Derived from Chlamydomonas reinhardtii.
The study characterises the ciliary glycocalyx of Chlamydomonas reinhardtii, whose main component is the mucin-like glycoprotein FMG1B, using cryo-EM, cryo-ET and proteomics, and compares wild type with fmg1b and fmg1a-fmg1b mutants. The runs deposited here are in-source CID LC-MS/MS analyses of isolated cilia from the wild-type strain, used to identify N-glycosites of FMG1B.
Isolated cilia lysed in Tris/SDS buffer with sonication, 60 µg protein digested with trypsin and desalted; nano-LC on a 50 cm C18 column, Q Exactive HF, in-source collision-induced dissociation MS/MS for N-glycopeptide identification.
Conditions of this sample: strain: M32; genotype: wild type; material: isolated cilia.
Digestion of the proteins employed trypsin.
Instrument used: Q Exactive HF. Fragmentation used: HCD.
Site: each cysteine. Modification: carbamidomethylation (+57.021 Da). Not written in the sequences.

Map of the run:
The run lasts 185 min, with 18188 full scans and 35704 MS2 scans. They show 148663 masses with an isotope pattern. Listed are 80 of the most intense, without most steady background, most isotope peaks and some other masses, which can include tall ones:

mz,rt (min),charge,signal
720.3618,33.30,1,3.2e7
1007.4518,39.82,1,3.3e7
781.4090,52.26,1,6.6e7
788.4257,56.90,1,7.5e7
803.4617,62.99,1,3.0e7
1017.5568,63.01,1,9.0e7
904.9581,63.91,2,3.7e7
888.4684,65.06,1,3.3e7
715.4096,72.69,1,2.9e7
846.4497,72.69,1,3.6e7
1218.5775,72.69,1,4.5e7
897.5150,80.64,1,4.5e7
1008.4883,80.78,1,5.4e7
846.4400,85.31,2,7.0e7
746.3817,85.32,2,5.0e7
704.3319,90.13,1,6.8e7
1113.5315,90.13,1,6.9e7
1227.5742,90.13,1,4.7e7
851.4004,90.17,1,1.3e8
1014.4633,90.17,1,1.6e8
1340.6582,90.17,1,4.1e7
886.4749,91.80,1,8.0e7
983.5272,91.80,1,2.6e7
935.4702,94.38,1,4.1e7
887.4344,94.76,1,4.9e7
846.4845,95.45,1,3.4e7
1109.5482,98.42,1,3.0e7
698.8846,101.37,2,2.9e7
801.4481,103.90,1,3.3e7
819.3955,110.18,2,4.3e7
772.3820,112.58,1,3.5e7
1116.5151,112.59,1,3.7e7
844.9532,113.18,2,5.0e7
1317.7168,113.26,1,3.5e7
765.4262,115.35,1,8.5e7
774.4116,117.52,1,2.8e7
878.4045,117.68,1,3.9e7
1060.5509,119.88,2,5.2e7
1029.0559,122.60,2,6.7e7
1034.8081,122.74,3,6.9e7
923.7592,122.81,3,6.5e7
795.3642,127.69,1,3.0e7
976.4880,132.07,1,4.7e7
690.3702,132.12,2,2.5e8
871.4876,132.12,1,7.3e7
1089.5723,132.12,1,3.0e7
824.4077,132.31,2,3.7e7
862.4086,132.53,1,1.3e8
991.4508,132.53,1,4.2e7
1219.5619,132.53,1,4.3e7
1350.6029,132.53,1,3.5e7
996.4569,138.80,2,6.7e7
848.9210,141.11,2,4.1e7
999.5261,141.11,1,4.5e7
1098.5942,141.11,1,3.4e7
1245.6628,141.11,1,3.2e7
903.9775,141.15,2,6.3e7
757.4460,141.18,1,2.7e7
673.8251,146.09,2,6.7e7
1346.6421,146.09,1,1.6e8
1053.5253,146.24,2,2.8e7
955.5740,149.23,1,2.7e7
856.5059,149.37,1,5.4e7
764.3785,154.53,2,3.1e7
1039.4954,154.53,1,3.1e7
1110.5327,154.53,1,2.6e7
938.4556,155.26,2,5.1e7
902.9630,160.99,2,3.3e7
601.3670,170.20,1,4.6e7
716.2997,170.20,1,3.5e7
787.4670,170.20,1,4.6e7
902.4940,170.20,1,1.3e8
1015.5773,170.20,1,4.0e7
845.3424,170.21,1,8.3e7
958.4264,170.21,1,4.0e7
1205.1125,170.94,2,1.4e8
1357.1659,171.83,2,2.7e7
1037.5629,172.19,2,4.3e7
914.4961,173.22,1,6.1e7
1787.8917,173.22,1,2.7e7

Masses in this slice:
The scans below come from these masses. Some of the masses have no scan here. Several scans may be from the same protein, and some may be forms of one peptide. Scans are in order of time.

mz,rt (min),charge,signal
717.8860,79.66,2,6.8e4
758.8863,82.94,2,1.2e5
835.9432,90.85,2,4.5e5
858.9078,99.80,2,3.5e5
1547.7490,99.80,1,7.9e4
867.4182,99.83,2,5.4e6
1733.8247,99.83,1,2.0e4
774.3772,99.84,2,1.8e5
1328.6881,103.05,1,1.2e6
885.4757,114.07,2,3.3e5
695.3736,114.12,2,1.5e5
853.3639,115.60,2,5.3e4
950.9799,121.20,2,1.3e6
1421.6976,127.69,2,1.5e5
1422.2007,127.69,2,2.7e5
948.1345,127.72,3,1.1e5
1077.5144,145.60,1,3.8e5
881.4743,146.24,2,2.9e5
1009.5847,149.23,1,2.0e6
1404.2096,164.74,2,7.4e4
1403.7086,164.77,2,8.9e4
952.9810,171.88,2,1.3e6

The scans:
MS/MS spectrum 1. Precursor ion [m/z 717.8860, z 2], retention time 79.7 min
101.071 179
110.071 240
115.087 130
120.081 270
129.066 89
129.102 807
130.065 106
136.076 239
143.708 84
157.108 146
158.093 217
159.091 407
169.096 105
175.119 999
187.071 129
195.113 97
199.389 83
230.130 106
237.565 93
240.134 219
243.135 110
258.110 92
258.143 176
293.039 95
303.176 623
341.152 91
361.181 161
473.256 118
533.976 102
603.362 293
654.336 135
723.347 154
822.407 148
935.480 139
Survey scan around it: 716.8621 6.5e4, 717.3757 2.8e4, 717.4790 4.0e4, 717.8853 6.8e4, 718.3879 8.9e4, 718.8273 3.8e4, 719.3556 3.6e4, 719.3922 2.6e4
Candidate peptides: {"EKELLVAAYDQR": 0.95}
From: Uncharacterized protein (CHLRE_02g091900v5, A0A2K3E1D8)
Labelled peaks:
y1: 175.119
y2: 303.176
Imm-Y: 136.076
b2-H2O: 240.134
y1-NH3: 158.093
Imm-Q: 101.071
b2: 258.143
y6: 723.347
y7: 822.407
y1-H2O: 157.108
y8: 935.480
int EL: 243.135

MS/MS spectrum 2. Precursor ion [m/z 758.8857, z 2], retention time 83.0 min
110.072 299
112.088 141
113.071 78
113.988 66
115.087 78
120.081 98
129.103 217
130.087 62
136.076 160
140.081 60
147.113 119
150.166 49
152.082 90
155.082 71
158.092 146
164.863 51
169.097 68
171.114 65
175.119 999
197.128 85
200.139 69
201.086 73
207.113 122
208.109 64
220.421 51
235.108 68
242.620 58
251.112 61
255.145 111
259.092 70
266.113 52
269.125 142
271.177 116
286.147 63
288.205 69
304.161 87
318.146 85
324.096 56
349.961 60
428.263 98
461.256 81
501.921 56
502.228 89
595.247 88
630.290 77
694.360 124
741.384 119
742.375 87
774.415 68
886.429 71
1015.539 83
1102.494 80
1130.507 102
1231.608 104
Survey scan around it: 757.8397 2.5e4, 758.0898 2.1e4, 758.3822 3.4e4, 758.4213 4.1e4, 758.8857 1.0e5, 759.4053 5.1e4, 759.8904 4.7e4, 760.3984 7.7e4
Candidate peptides: {"ERTDQLEEEVLR": 0.99}
From: Uncharacterized protein (CHLRE_02g091900v5, A0A2K3E1D8)
Labelled peaks:
y1: 175.119
y1-NH3: 158.092
b2-NH3: 269.125
Imm-R-NH3: 112.088
y11++: 694.360
y2-NH3: 271.177
y10: 1231.608
b9: 1130.507
b4: 502.228
y8: 1015.539
b5: 630.290
y2: 288.205
y6: 774.415
b2: 286.147

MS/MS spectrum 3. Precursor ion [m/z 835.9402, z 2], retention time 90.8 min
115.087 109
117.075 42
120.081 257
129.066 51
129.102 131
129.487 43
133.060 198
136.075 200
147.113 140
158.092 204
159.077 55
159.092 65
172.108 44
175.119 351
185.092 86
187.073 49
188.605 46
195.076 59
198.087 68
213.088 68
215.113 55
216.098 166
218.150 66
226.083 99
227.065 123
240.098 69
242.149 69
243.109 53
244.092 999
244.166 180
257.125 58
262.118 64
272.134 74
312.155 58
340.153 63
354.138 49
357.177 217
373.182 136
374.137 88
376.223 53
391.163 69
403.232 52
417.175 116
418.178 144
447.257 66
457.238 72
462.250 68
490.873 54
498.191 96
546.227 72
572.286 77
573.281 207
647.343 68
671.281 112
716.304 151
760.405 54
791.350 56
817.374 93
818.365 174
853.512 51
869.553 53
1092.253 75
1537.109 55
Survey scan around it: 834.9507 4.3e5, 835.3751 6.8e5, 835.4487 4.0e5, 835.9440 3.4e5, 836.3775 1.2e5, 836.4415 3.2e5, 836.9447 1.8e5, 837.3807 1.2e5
Candidate peptides: {"DQLLAQNQLAEASAAK": 0.99}
From: Uncharacterized protein (CHLRE_02g091900v5, A0A2K3E1D8)
Labelled peaks:
b2: 244.092
b3: 357.177
a2: 216.098
y1: 147.113
y1-H2O: 129.102
b2-NH3: 227.065
b2-H2O: 226.083
y7: 647.343
y2: 218.150
y5: 447.257
b3-NH3: 340.153
y4: 376.223

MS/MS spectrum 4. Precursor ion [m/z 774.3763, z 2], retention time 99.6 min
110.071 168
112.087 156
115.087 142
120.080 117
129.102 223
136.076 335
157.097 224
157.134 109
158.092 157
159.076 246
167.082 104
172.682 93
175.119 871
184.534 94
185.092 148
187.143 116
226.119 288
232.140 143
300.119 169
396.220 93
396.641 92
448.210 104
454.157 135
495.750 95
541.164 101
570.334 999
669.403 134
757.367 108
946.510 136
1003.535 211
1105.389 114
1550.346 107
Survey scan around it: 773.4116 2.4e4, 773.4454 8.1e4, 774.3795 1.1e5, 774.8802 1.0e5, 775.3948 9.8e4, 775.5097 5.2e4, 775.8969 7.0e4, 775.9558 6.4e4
Candidate peptides: {"TGSPSDGNYVPQLGR": 0.99}
From: Flagellar associated protein (CHLRE_02g077800v5, A0A2K3E0C1)
Labelled peaks:
y5: 570.334
y1: 175.119
Imm-Y: 136.076
int PQ: 226.119
b2: 159.076
int SP-CO: 157.097
y9: 1003.535
int PSD: 300.119
y1-NH3: 158.092
Imm-R-NH3: 112.087
int SP: 185.092
y2: 232.140
y8: 946.510
y6: 669.403
int SP-H2O: 167.082
int PQLG: 396.220

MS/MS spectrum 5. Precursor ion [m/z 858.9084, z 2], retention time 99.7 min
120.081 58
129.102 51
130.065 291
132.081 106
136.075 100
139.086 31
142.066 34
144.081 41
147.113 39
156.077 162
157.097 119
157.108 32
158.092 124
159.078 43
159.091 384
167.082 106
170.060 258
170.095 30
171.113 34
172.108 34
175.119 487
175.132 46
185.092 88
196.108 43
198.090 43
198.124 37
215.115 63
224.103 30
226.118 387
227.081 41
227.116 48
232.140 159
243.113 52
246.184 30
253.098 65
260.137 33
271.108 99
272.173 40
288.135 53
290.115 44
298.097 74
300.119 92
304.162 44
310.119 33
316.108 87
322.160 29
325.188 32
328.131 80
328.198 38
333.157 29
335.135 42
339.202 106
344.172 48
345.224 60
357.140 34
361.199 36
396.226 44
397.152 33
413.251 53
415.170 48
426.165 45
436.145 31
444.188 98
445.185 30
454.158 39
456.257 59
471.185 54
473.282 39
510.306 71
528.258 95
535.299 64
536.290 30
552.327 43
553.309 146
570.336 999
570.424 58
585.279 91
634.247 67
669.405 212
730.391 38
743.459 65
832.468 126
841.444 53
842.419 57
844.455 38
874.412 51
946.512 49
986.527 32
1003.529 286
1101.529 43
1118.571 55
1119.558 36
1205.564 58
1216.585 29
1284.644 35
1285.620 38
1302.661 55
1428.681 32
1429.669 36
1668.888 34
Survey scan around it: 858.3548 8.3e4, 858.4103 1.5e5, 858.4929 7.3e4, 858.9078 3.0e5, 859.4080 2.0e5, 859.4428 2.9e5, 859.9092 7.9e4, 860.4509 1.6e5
Candidate peptides: no reliable match

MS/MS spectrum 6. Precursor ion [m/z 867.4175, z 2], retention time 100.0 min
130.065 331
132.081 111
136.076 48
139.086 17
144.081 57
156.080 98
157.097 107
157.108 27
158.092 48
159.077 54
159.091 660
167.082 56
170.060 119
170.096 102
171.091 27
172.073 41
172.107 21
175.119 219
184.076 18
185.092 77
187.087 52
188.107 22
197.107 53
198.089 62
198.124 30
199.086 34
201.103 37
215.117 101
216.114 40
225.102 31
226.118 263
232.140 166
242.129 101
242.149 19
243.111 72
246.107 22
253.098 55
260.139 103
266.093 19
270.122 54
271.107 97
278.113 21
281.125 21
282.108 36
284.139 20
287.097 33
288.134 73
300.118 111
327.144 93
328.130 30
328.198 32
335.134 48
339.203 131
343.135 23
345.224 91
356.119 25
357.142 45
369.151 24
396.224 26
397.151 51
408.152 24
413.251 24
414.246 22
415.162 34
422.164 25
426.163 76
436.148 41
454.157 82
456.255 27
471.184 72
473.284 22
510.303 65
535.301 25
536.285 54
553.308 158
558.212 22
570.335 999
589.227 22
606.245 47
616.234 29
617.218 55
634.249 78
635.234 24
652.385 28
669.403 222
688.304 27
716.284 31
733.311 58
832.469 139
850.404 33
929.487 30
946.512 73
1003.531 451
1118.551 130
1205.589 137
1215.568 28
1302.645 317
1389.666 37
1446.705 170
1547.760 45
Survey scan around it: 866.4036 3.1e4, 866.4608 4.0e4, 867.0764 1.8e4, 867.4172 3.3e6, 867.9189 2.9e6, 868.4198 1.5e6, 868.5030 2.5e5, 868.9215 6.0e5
Against scan 4, this peptide measures about 186.08 Da heavier. The two peak together, so the shorter may have broken off the longer in the ion source. The peaks in common include that scan's y1, y2, y5, y6, y8 and y9.
Candidate peptides: {"WTGSPSDGNYVPQLGR": 0.99}
From: Flagellar associated protein (CHLRE_02g077800v5, A0A2K3E0C1)
Labelled peaks:
y5: 570.335
Imm-W: 159.091
y9: 1003.531
y12: 1302.645
int PQ: 226.118
y6: 669.403
y1: 175.119
y14: 1446.705
y2: 232.140
y5-NH3: 553.308
y7: 832.469
y11: 1205.589
int PQL: 339.203
y10: 1118.551
int PSD: 300.118
int SP-CO: 157.097
a2: 260.139
y2-NH3: 215.117
b3-H2O: 327.144
y3: 345.224
int PSDGNY: 634.249
int SP: 185.092
y8: 946.512
b2: 288.134
int PSDGN: 471.184
int SP-H2O: 167.082
b2-H2O: 270.122
int TG: 159.077
int GNY: 335.134
Imm-Y: 136.076
y1-NH3: 158.092
int PSDG: 357.142
int GN: 172.073
y13: 1389.666
int PSD-H2O: 282.108
int DGN: 287.097
y3-NH3: 328.198
y8-NH3: 929.487
int PQ-CO: 198.124
y1-H2O: 157.108
y4-NH3: 456.255
int PQLG: 396.224
int TGS: 246.107
y4: 473.284
int NY: 278.113
int QL: 242.149

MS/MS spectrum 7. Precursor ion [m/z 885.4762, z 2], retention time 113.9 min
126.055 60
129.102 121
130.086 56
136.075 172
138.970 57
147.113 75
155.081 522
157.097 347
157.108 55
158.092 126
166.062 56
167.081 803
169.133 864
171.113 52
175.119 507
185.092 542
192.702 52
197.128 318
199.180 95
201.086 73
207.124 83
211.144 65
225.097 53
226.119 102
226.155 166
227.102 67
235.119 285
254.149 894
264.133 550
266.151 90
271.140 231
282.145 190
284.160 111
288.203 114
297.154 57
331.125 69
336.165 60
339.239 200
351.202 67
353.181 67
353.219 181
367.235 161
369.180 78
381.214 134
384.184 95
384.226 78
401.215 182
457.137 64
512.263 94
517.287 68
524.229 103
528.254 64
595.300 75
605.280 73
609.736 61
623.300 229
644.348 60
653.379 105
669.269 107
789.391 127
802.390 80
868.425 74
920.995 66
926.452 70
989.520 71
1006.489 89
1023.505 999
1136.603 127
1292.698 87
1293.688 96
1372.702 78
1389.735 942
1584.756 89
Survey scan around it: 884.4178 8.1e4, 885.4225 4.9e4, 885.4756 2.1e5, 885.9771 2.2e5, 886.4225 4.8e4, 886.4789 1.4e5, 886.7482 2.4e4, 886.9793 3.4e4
Candidate peptides: {"PSPVPGVIPHTGMVPER": 0.99}
From: Uncharacterized protein (CHLRE_02g091900v5, A0A2K3E1D8)
Labelled peaks:
y9: 1023.505
y13: 1389.735
a3: 254.149
int PV-CO: 169.133
b2-H2O: 167.081
b3-H2O: 264.133
b2: 185.092
int PG: 155.081
y1: 175.119
a2: 157.097
int PV: 197.128
int PH: 235.119
int PHTGMV: 623.300
b3: 282.145
y3: 401.215
a4: 353.219
int PGVI: 367.235
b4: 381.214
y7: 789.391
y10: 1136.603
y1-NH3: 158.092
int SPV: 284.160
int PHTGM: 524.229
y3-NH3: 384.184
y9++: 512.263
int SPV-H2O: 266.151
y9-NH3: 1006.489
int PH-CO: 207.124
y13-NH3: 1372.702
y8: 926.452
int PE: 227.102
int PVPG: 351.202
int IP: 211.144
int PHT: 336.165
y1-H2O: 157.108

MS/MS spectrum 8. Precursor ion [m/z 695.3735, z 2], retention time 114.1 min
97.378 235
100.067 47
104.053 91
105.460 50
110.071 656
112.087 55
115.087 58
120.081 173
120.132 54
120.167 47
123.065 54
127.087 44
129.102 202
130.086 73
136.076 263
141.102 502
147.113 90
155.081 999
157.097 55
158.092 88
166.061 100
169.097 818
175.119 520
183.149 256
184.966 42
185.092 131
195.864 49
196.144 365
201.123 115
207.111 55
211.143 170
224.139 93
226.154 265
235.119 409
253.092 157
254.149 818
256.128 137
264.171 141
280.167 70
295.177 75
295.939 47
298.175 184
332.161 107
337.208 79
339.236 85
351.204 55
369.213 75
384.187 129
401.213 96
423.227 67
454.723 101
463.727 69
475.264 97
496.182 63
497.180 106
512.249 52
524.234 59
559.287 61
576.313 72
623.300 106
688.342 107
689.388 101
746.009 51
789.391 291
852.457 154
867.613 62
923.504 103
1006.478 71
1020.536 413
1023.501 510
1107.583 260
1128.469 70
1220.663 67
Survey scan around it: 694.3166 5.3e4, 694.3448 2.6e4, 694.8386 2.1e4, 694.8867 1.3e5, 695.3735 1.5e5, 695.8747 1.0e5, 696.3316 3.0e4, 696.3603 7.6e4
Compared with scan 7, the neutral mass is about 380.21 Da lighter. Recurring here: scan 7's y1, y3, y7 and y9.
Candidate peptides: {"PGVIPHTGMVPER": 0.99}
From: Uncharacterized protein (CHLRE_02g091900v5, A0A2K3E1D8)
Labelled peaks:
b2: 155.081
b3: 254.149
Imm-H: 110.071
y1: 175.119
y9: 1023.501
y7: 789.391
a3: 226.154
y3-NH3: 384.187
y6: 688.342
y8-H2O++: 454.723
y3: 401.213
Imm-M: 104.053
y1-NH3: 158.092
y9-NH3: 1006.478
y8++: 463.727
Imm-R-NH3: 112.087
y9++: 512.249
a2: 127.087

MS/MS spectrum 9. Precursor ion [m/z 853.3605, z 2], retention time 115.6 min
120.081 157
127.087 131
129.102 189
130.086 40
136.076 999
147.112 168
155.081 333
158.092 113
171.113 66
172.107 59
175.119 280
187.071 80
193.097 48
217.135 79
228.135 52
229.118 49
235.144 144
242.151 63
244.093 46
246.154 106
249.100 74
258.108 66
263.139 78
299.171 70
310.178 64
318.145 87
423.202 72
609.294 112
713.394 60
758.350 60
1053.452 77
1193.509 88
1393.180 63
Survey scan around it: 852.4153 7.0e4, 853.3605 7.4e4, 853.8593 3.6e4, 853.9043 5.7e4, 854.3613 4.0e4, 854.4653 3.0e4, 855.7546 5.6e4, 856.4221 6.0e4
Candidate peptides: none found

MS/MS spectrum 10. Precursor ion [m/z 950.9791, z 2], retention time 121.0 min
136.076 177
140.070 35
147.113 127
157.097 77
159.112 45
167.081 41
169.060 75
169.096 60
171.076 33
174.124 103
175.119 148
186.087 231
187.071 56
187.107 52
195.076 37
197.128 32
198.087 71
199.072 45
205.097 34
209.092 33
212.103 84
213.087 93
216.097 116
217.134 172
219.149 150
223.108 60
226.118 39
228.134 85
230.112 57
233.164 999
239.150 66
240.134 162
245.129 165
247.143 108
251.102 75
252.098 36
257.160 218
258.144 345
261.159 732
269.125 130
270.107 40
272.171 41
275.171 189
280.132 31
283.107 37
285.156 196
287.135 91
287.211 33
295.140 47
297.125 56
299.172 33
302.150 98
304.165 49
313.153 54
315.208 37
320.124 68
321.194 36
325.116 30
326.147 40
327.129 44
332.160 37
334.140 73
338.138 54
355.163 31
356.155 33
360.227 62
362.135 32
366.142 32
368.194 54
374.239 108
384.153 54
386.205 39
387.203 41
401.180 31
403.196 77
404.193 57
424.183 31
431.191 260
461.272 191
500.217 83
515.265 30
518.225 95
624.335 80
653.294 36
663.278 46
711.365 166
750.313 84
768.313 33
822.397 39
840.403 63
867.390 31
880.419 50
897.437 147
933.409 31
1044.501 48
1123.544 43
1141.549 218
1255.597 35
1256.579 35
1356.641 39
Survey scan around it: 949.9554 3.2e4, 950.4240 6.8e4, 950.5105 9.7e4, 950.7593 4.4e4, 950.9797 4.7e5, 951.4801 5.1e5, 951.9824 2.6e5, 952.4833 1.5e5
Candidate peptides: {"LFVGQTNPFGESYSVQK": 0.99}
From: Uncharacterized protein (CHLRE_02g091900v5, A0A2K3E1D8)
Labelled peaks:
a2: 233.164
b2: 261.159
y2-NH3: 258.144
int PFGE: 431.191
int GQ: 186.087
y10: 1141.549
y2-H2O: 257.160
int VGQ: 285.156
y4: 461.272
y2: 275.171
Imm-Y: 136.076
int PF-CO: 217.134
y6: 711.365
int PF: 245.129
int FV-CO: 219.149
y8: 897.437
int GQT-H2O: 269.125
y1: 147.113
int TN: 216.097
int FV: 247.143
y3: 374.239
int PFG: 302.150
int PFGES: 518.225
int GQT: 287.135
int VQ: 228.134
int NP: 212.103
y5: 624.335
int VG: 157.097
int GE-H2O: 169.060
int SY: 251.102
int FGE: 334.140
int TN-H2O: 198.087
y7: 840.403
b3: 360.227
int SY-CO: 223.108
int SV-H2O: 169.096
int QT: 230.112
int GE: 187.071
int SV: 187.107
int FVG: 304.165
y9: 1044.501
int SV-CO: 159.112
y10-H2O: 1123.544
y12: 1356.641
y7-H2O: 822.397
int VGQT: 386.205
y11: 1255.597
int FG: 205.097
int GQTN: 401.180

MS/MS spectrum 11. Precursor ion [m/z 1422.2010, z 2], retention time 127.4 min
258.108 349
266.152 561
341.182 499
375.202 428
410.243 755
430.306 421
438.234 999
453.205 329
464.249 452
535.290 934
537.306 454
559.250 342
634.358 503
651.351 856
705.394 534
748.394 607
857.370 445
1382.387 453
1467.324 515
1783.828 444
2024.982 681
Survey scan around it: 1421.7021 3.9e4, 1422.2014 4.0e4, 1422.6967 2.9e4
Candidate peptides: {"APPPTAAVNPDAFQDQYTAEQEAAVIK as its M+1 isotope": 0.30, "APPPTAAVNPDAFQDQYTAEQ[Deamidated]EAAVIK": 0.10, "APPPTAAVNPDAFQDQ[Deamidated]YTAEQEAAVIK": 0.10, "APPPTAAVNPDAFQ[Deamidated]DQYTAEQEAAVIK": 0.05, "anything else": 0.45}
From: Cilia- and flagella-associated protein 91 (CHLRE_07g330700v5, A0A2K3DJU2), if the peptide is right
Labelled peaks for the first candidate:
int PPTAA: 438.234
b6: 535.290
b3: 266.152
b8: 705.394
int PTAA: 341.182
int PPTAAV: 537.306
b5: 464.249
b17: 1783.828
y4: 430.306
int PDAFQ: 559.250

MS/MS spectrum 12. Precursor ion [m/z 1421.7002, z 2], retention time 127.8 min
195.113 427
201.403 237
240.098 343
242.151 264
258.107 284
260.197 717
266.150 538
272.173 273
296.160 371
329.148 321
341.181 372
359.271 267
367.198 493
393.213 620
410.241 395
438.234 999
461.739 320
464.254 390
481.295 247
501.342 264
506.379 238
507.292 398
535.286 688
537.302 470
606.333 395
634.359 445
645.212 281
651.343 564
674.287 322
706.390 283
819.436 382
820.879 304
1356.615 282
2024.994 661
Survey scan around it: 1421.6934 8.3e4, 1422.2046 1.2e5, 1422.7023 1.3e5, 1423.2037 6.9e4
Candidate peptides: {"APPPTAAVNPDAFQDQYTAEQEAAVIK": 0.90}
From: Cilia- and flagella-associated protein 91 (CHLRE_07g330700v5, A0A2K3DJU2)
Labelled peaks:
int PPTAA: 438.234
y2: 260.197
b6: 535.286
int PPPT: 393.213
b3: 266.150
int PPTA: 367.198
int PPTAAV: 537.302
a6: 507.292
b7: 606.333
b5: 464.254
b9: 819.436
int PTAA: 341.181
int PPT: 296.160
int AEQ: 329.148
y3: 359.271
int AAV: 242.151
y5: 501.342

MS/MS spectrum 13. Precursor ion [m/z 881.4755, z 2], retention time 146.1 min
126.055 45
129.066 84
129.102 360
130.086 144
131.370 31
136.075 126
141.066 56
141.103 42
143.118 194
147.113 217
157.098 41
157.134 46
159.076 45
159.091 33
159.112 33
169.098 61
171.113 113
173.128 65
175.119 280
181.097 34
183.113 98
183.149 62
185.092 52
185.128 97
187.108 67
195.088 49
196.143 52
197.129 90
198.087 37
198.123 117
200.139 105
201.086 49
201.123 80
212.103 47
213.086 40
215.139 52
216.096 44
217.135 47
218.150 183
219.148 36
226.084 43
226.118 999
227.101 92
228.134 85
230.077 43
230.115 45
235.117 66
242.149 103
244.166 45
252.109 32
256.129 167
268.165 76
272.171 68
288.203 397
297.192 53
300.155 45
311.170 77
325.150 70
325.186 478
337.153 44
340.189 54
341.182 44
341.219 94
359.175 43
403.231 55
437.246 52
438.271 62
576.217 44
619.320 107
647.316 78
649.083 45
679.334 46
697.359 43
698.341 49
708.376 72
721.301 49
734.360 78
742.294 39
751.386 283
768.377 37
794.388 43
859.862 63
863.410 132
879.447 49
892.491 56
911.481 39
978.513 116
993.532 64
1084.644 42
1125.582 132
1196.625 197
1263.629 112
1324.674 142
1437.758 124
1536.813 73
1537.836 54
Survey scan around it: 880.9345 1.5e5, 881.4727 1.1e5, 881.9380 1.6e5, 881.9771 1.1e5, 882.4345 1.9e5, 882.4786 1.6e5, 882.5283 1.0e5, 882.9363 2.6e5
Candidate peptides: {"PQVLQAFVQPHNDLR": 0.99}
From: Uncharacterized protein (CHLRE_02g091900v5, A0A2K3E1D8)
Labelled peaks:
b2: 226.118
b3: 325.186
y2: 288.203
y6: 751.386
y1: 175.119
y10: 1196.625
y11: 1324.674
y9: 1125.582
y12: 1437.758
a2: 198.123
y8: 978.513
int QVL: 341.219
y6-NH3: 734.360
y13: 1536.813
b4: 438.271
y3: 403.231
a3: 297.192
y7: 879.447

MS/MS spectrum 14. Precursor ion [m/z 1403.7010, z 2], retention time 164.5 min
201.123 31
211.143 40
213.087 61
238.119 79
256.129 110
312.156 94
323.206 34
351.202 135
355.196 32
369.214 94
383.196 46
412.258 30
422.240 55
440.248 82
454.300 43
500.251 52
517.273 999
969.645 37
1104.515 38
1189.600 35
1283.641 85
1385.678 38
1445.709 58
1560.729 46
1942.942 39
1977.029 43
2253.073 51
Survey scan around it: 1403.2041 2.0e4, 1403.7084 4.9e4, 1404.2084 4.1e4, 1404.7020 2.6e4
Candidate peptides: {"LPASLAPDVAYFDAGEASSLVVDPSTGR as its M+1 isotope": 0.55, "anything else": 0.45}
From: Uncharacterized protein (CHLRE_14g616700v5, A0A2K3CXM6), if the peptide is right
Labelled peaks:
y5: 517.273
b4-H2O: 351.202
int PAS: 256.129
b4: 369.214
int PDV: 312.156
int PASLA: 440.248
int PAS-H2O: 238.119
int PD: 213.087
y15: 1445.709
y5-NH3: 500.251
y22: 2253.073
y16: 1560.729
b2: 211.143
int SL: 201.123

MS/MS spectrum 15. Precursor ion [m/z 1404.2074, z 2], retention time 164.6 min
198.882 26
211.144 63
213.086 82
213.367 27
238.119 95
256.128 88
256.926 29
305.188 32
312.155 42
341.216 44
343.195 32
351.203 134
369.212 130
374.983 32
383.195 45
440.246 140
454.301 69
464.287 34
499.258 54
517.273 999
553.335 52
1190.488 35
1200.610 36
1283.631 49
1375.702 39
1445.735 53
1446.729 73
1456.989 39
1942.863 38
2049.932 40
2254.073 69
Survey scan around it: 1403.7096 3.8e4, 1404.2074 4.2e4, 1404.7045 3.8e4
Candidate peptides: {"LPASLAPDVAYFDAGEASSLVVDPSTGR as its M+2 isotope": 0.60, "anything else": 0.40}
From: Uncharacterized protein (CHLRE_14g616700v5, A0A2K3CXM6), if the peptide is right
Labelled peaks:
y5: 517.273
b4-H2O: 351.203
b4: 369.212
int PAS-H2O: 238.119
int PAS: 256.128
int PD: 213.086
y15 isotope: 1446.729
b2: 211.144
y5-H2O: 499.258
y15: 1445.735
b6: 553.335
int APDV: 383.195
a4: 341.216
int PDV: 312.155
b5-H2O: 464.287
int ASLA: 343.195

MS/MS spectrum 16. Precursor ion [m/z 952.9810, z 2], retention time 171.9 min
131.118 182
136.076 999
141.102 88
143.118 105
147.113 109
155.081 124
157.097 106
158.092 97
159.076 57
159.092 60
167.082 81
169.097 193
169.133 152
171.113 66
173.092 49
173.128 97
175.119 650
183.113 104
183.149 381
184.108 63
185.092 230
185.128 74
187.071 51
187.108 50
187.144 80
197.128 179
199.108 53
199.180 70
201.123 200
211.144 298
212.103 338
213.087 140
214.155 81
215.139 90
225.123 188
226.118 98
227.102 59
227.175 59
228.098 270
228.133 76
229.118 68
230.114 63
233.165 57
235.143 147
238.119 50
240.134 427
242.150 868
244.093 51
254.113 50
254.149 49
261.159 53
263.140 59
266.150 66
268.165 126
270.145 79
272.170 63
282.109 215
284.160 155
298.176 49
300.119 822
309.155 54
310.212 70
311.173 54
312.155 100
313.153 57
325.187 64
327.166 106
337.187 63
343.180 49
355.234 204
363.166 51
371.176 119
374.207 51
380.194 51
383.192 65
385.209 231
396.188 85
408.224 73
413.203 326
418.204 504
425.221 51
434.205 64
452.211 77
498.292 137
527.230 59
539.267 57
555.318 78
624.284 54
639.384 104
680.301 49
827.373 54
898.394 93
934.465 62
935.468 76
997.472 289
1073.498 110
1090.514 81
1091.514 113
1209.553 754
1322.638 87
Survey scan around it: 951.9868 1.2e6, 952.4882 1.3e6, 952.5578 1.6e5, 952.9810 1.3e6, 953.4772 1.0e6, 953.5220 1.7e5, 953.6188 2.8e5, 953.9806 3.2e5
Candidate peptides: {"GLPSDLLPDVAFFDAGDR": 0.99}
From: Uncharacterized protein (CHLRE_14g616700v5, A0A2K3CXM6)
Labelled peaks:
int PSD: 300.119
y11: 1209.553
y1: 175.119
y4: 418.204
int LPSD: 413.203
y9: 997.472
int PSD-H2O: 282.109
b3: 268.165
a2: 143.118
int PDV: 312.155
y1-NH3: 158.092
y12: 1322.638
b5-H2O: 452.211
b2: 171.113
int PDVA: 383.192
b4-H2O: 337.187
y7: 827.373
int DAG: 244.093
int LPS: 298.176
y6: 680.301

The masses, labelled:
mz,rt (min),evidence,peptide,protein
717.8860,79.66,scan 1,EKELLVAAYDQR,Uncharacterized protein (A0A2K3E1D8)
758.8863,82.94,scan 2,ERTDQLEEEVLR,Uncharacterized protein (A0A2K3E1D8)
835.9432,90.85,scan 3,DQLLAQNQLAEASAAK,Uncharacterized protein (A0A2K3E1D8)
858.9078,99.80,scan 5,unknown,-
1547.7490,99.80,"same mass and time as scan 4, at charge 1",TGSPSDGNYVPQLGR,Flagellar associated protein (A0A2K3E0C1)
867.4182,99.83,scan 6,WTGSPSDGNYVPQLGR,Flagellar associated protein (A0A2K3E0C1)
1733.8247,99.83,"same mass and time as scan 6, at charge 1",WTGSPSDGNYVPQLGR,Flagellar associated protein (A0A2K3E0C1)
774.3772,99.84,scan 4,TGSPSDGNYVPQLGR,Flagellar associated protein (A0A2K3E0C1)
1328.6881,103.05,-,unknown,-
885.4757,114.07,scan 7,PSPVPGVIPHTGMVPER,Uncharacterized protein (A0A2K3E1D8)
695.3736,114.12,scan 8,PGVIPHTGMVPER,Uncharacterized protein (A0A2K3E1D8)
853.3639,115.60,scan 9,unknown,-
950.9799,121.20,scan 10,LFVGQTNPFGESYSVQK,Uncharacterized protein (A0A2K3E1D8)
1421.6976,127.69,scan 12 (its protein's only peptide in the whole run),APPPTAAVNPDAFQDQYTAEQEAAVIK,Cilia- and flagella-associated protein 91 (A0A2K3DJU2) (rests on one peptide)
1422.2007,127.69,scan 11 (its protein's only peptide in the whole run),APPPTAAVNPDAFQDQYTAEQEAAVIK as its M+1 isotope (only a guess),"Cilia- and flagella-associated protein 91 (A0A2K3DJU2), if the peptide is right (rests on one peptide)"
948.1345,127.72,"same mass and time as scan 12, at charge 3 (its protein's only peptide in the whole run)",APPPTAAVNPDAFQDQYTAEQEAAVIK,Cilia- and flagella-associated protein 91 (A0A2K3DJU2) (rests on one peptide)
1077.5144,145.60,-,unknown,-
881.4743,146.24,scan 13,PQVLQAFVQPHNDLR,Uncharacterized protein (A0A2K3E1D8)
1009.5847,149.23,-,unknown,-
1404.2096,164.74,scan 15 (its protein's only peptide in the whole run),LPASLAPDVAYFDAGEASSLVVDPSTGR as its M+2 isotope (uncertain),"Uncharacterized protein (A0A2K3CXM6), if the peptide is right (rests on one peptide)"
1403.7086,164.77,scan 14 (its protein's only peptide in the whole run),LPASLAPDVAYFDAGEASSLVVDPSTGR as its M+1 isotope (uncertain),"Uncharacterized protein (A0A2K3CXM6), if the peptide is right (rests on one peptide)"
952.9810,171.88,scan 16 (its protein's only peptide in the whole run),GLPSDLLPDVAFFDAGDR,Uncharacterized protein (A0A2K3CXM6) (rests on one peptide)

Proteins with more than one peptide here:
- Scans 1, 2, 3, 7, 8, 10 and 13: 7 peptides of Uncharacterized protein (CHLRE_02g091900v5, A0A2K3E1D8). These scans cover residues 127-141, 624-640, 689-704, 711-722, 795-806 and 858-874 of its 1109 residues.
- Scans 4 and 6: 2 peptides of Flagellar associated protein (CHLRE_02g077800v5, A0A2K3E0C1). These scans cover residues 701-716 of its 813 residues.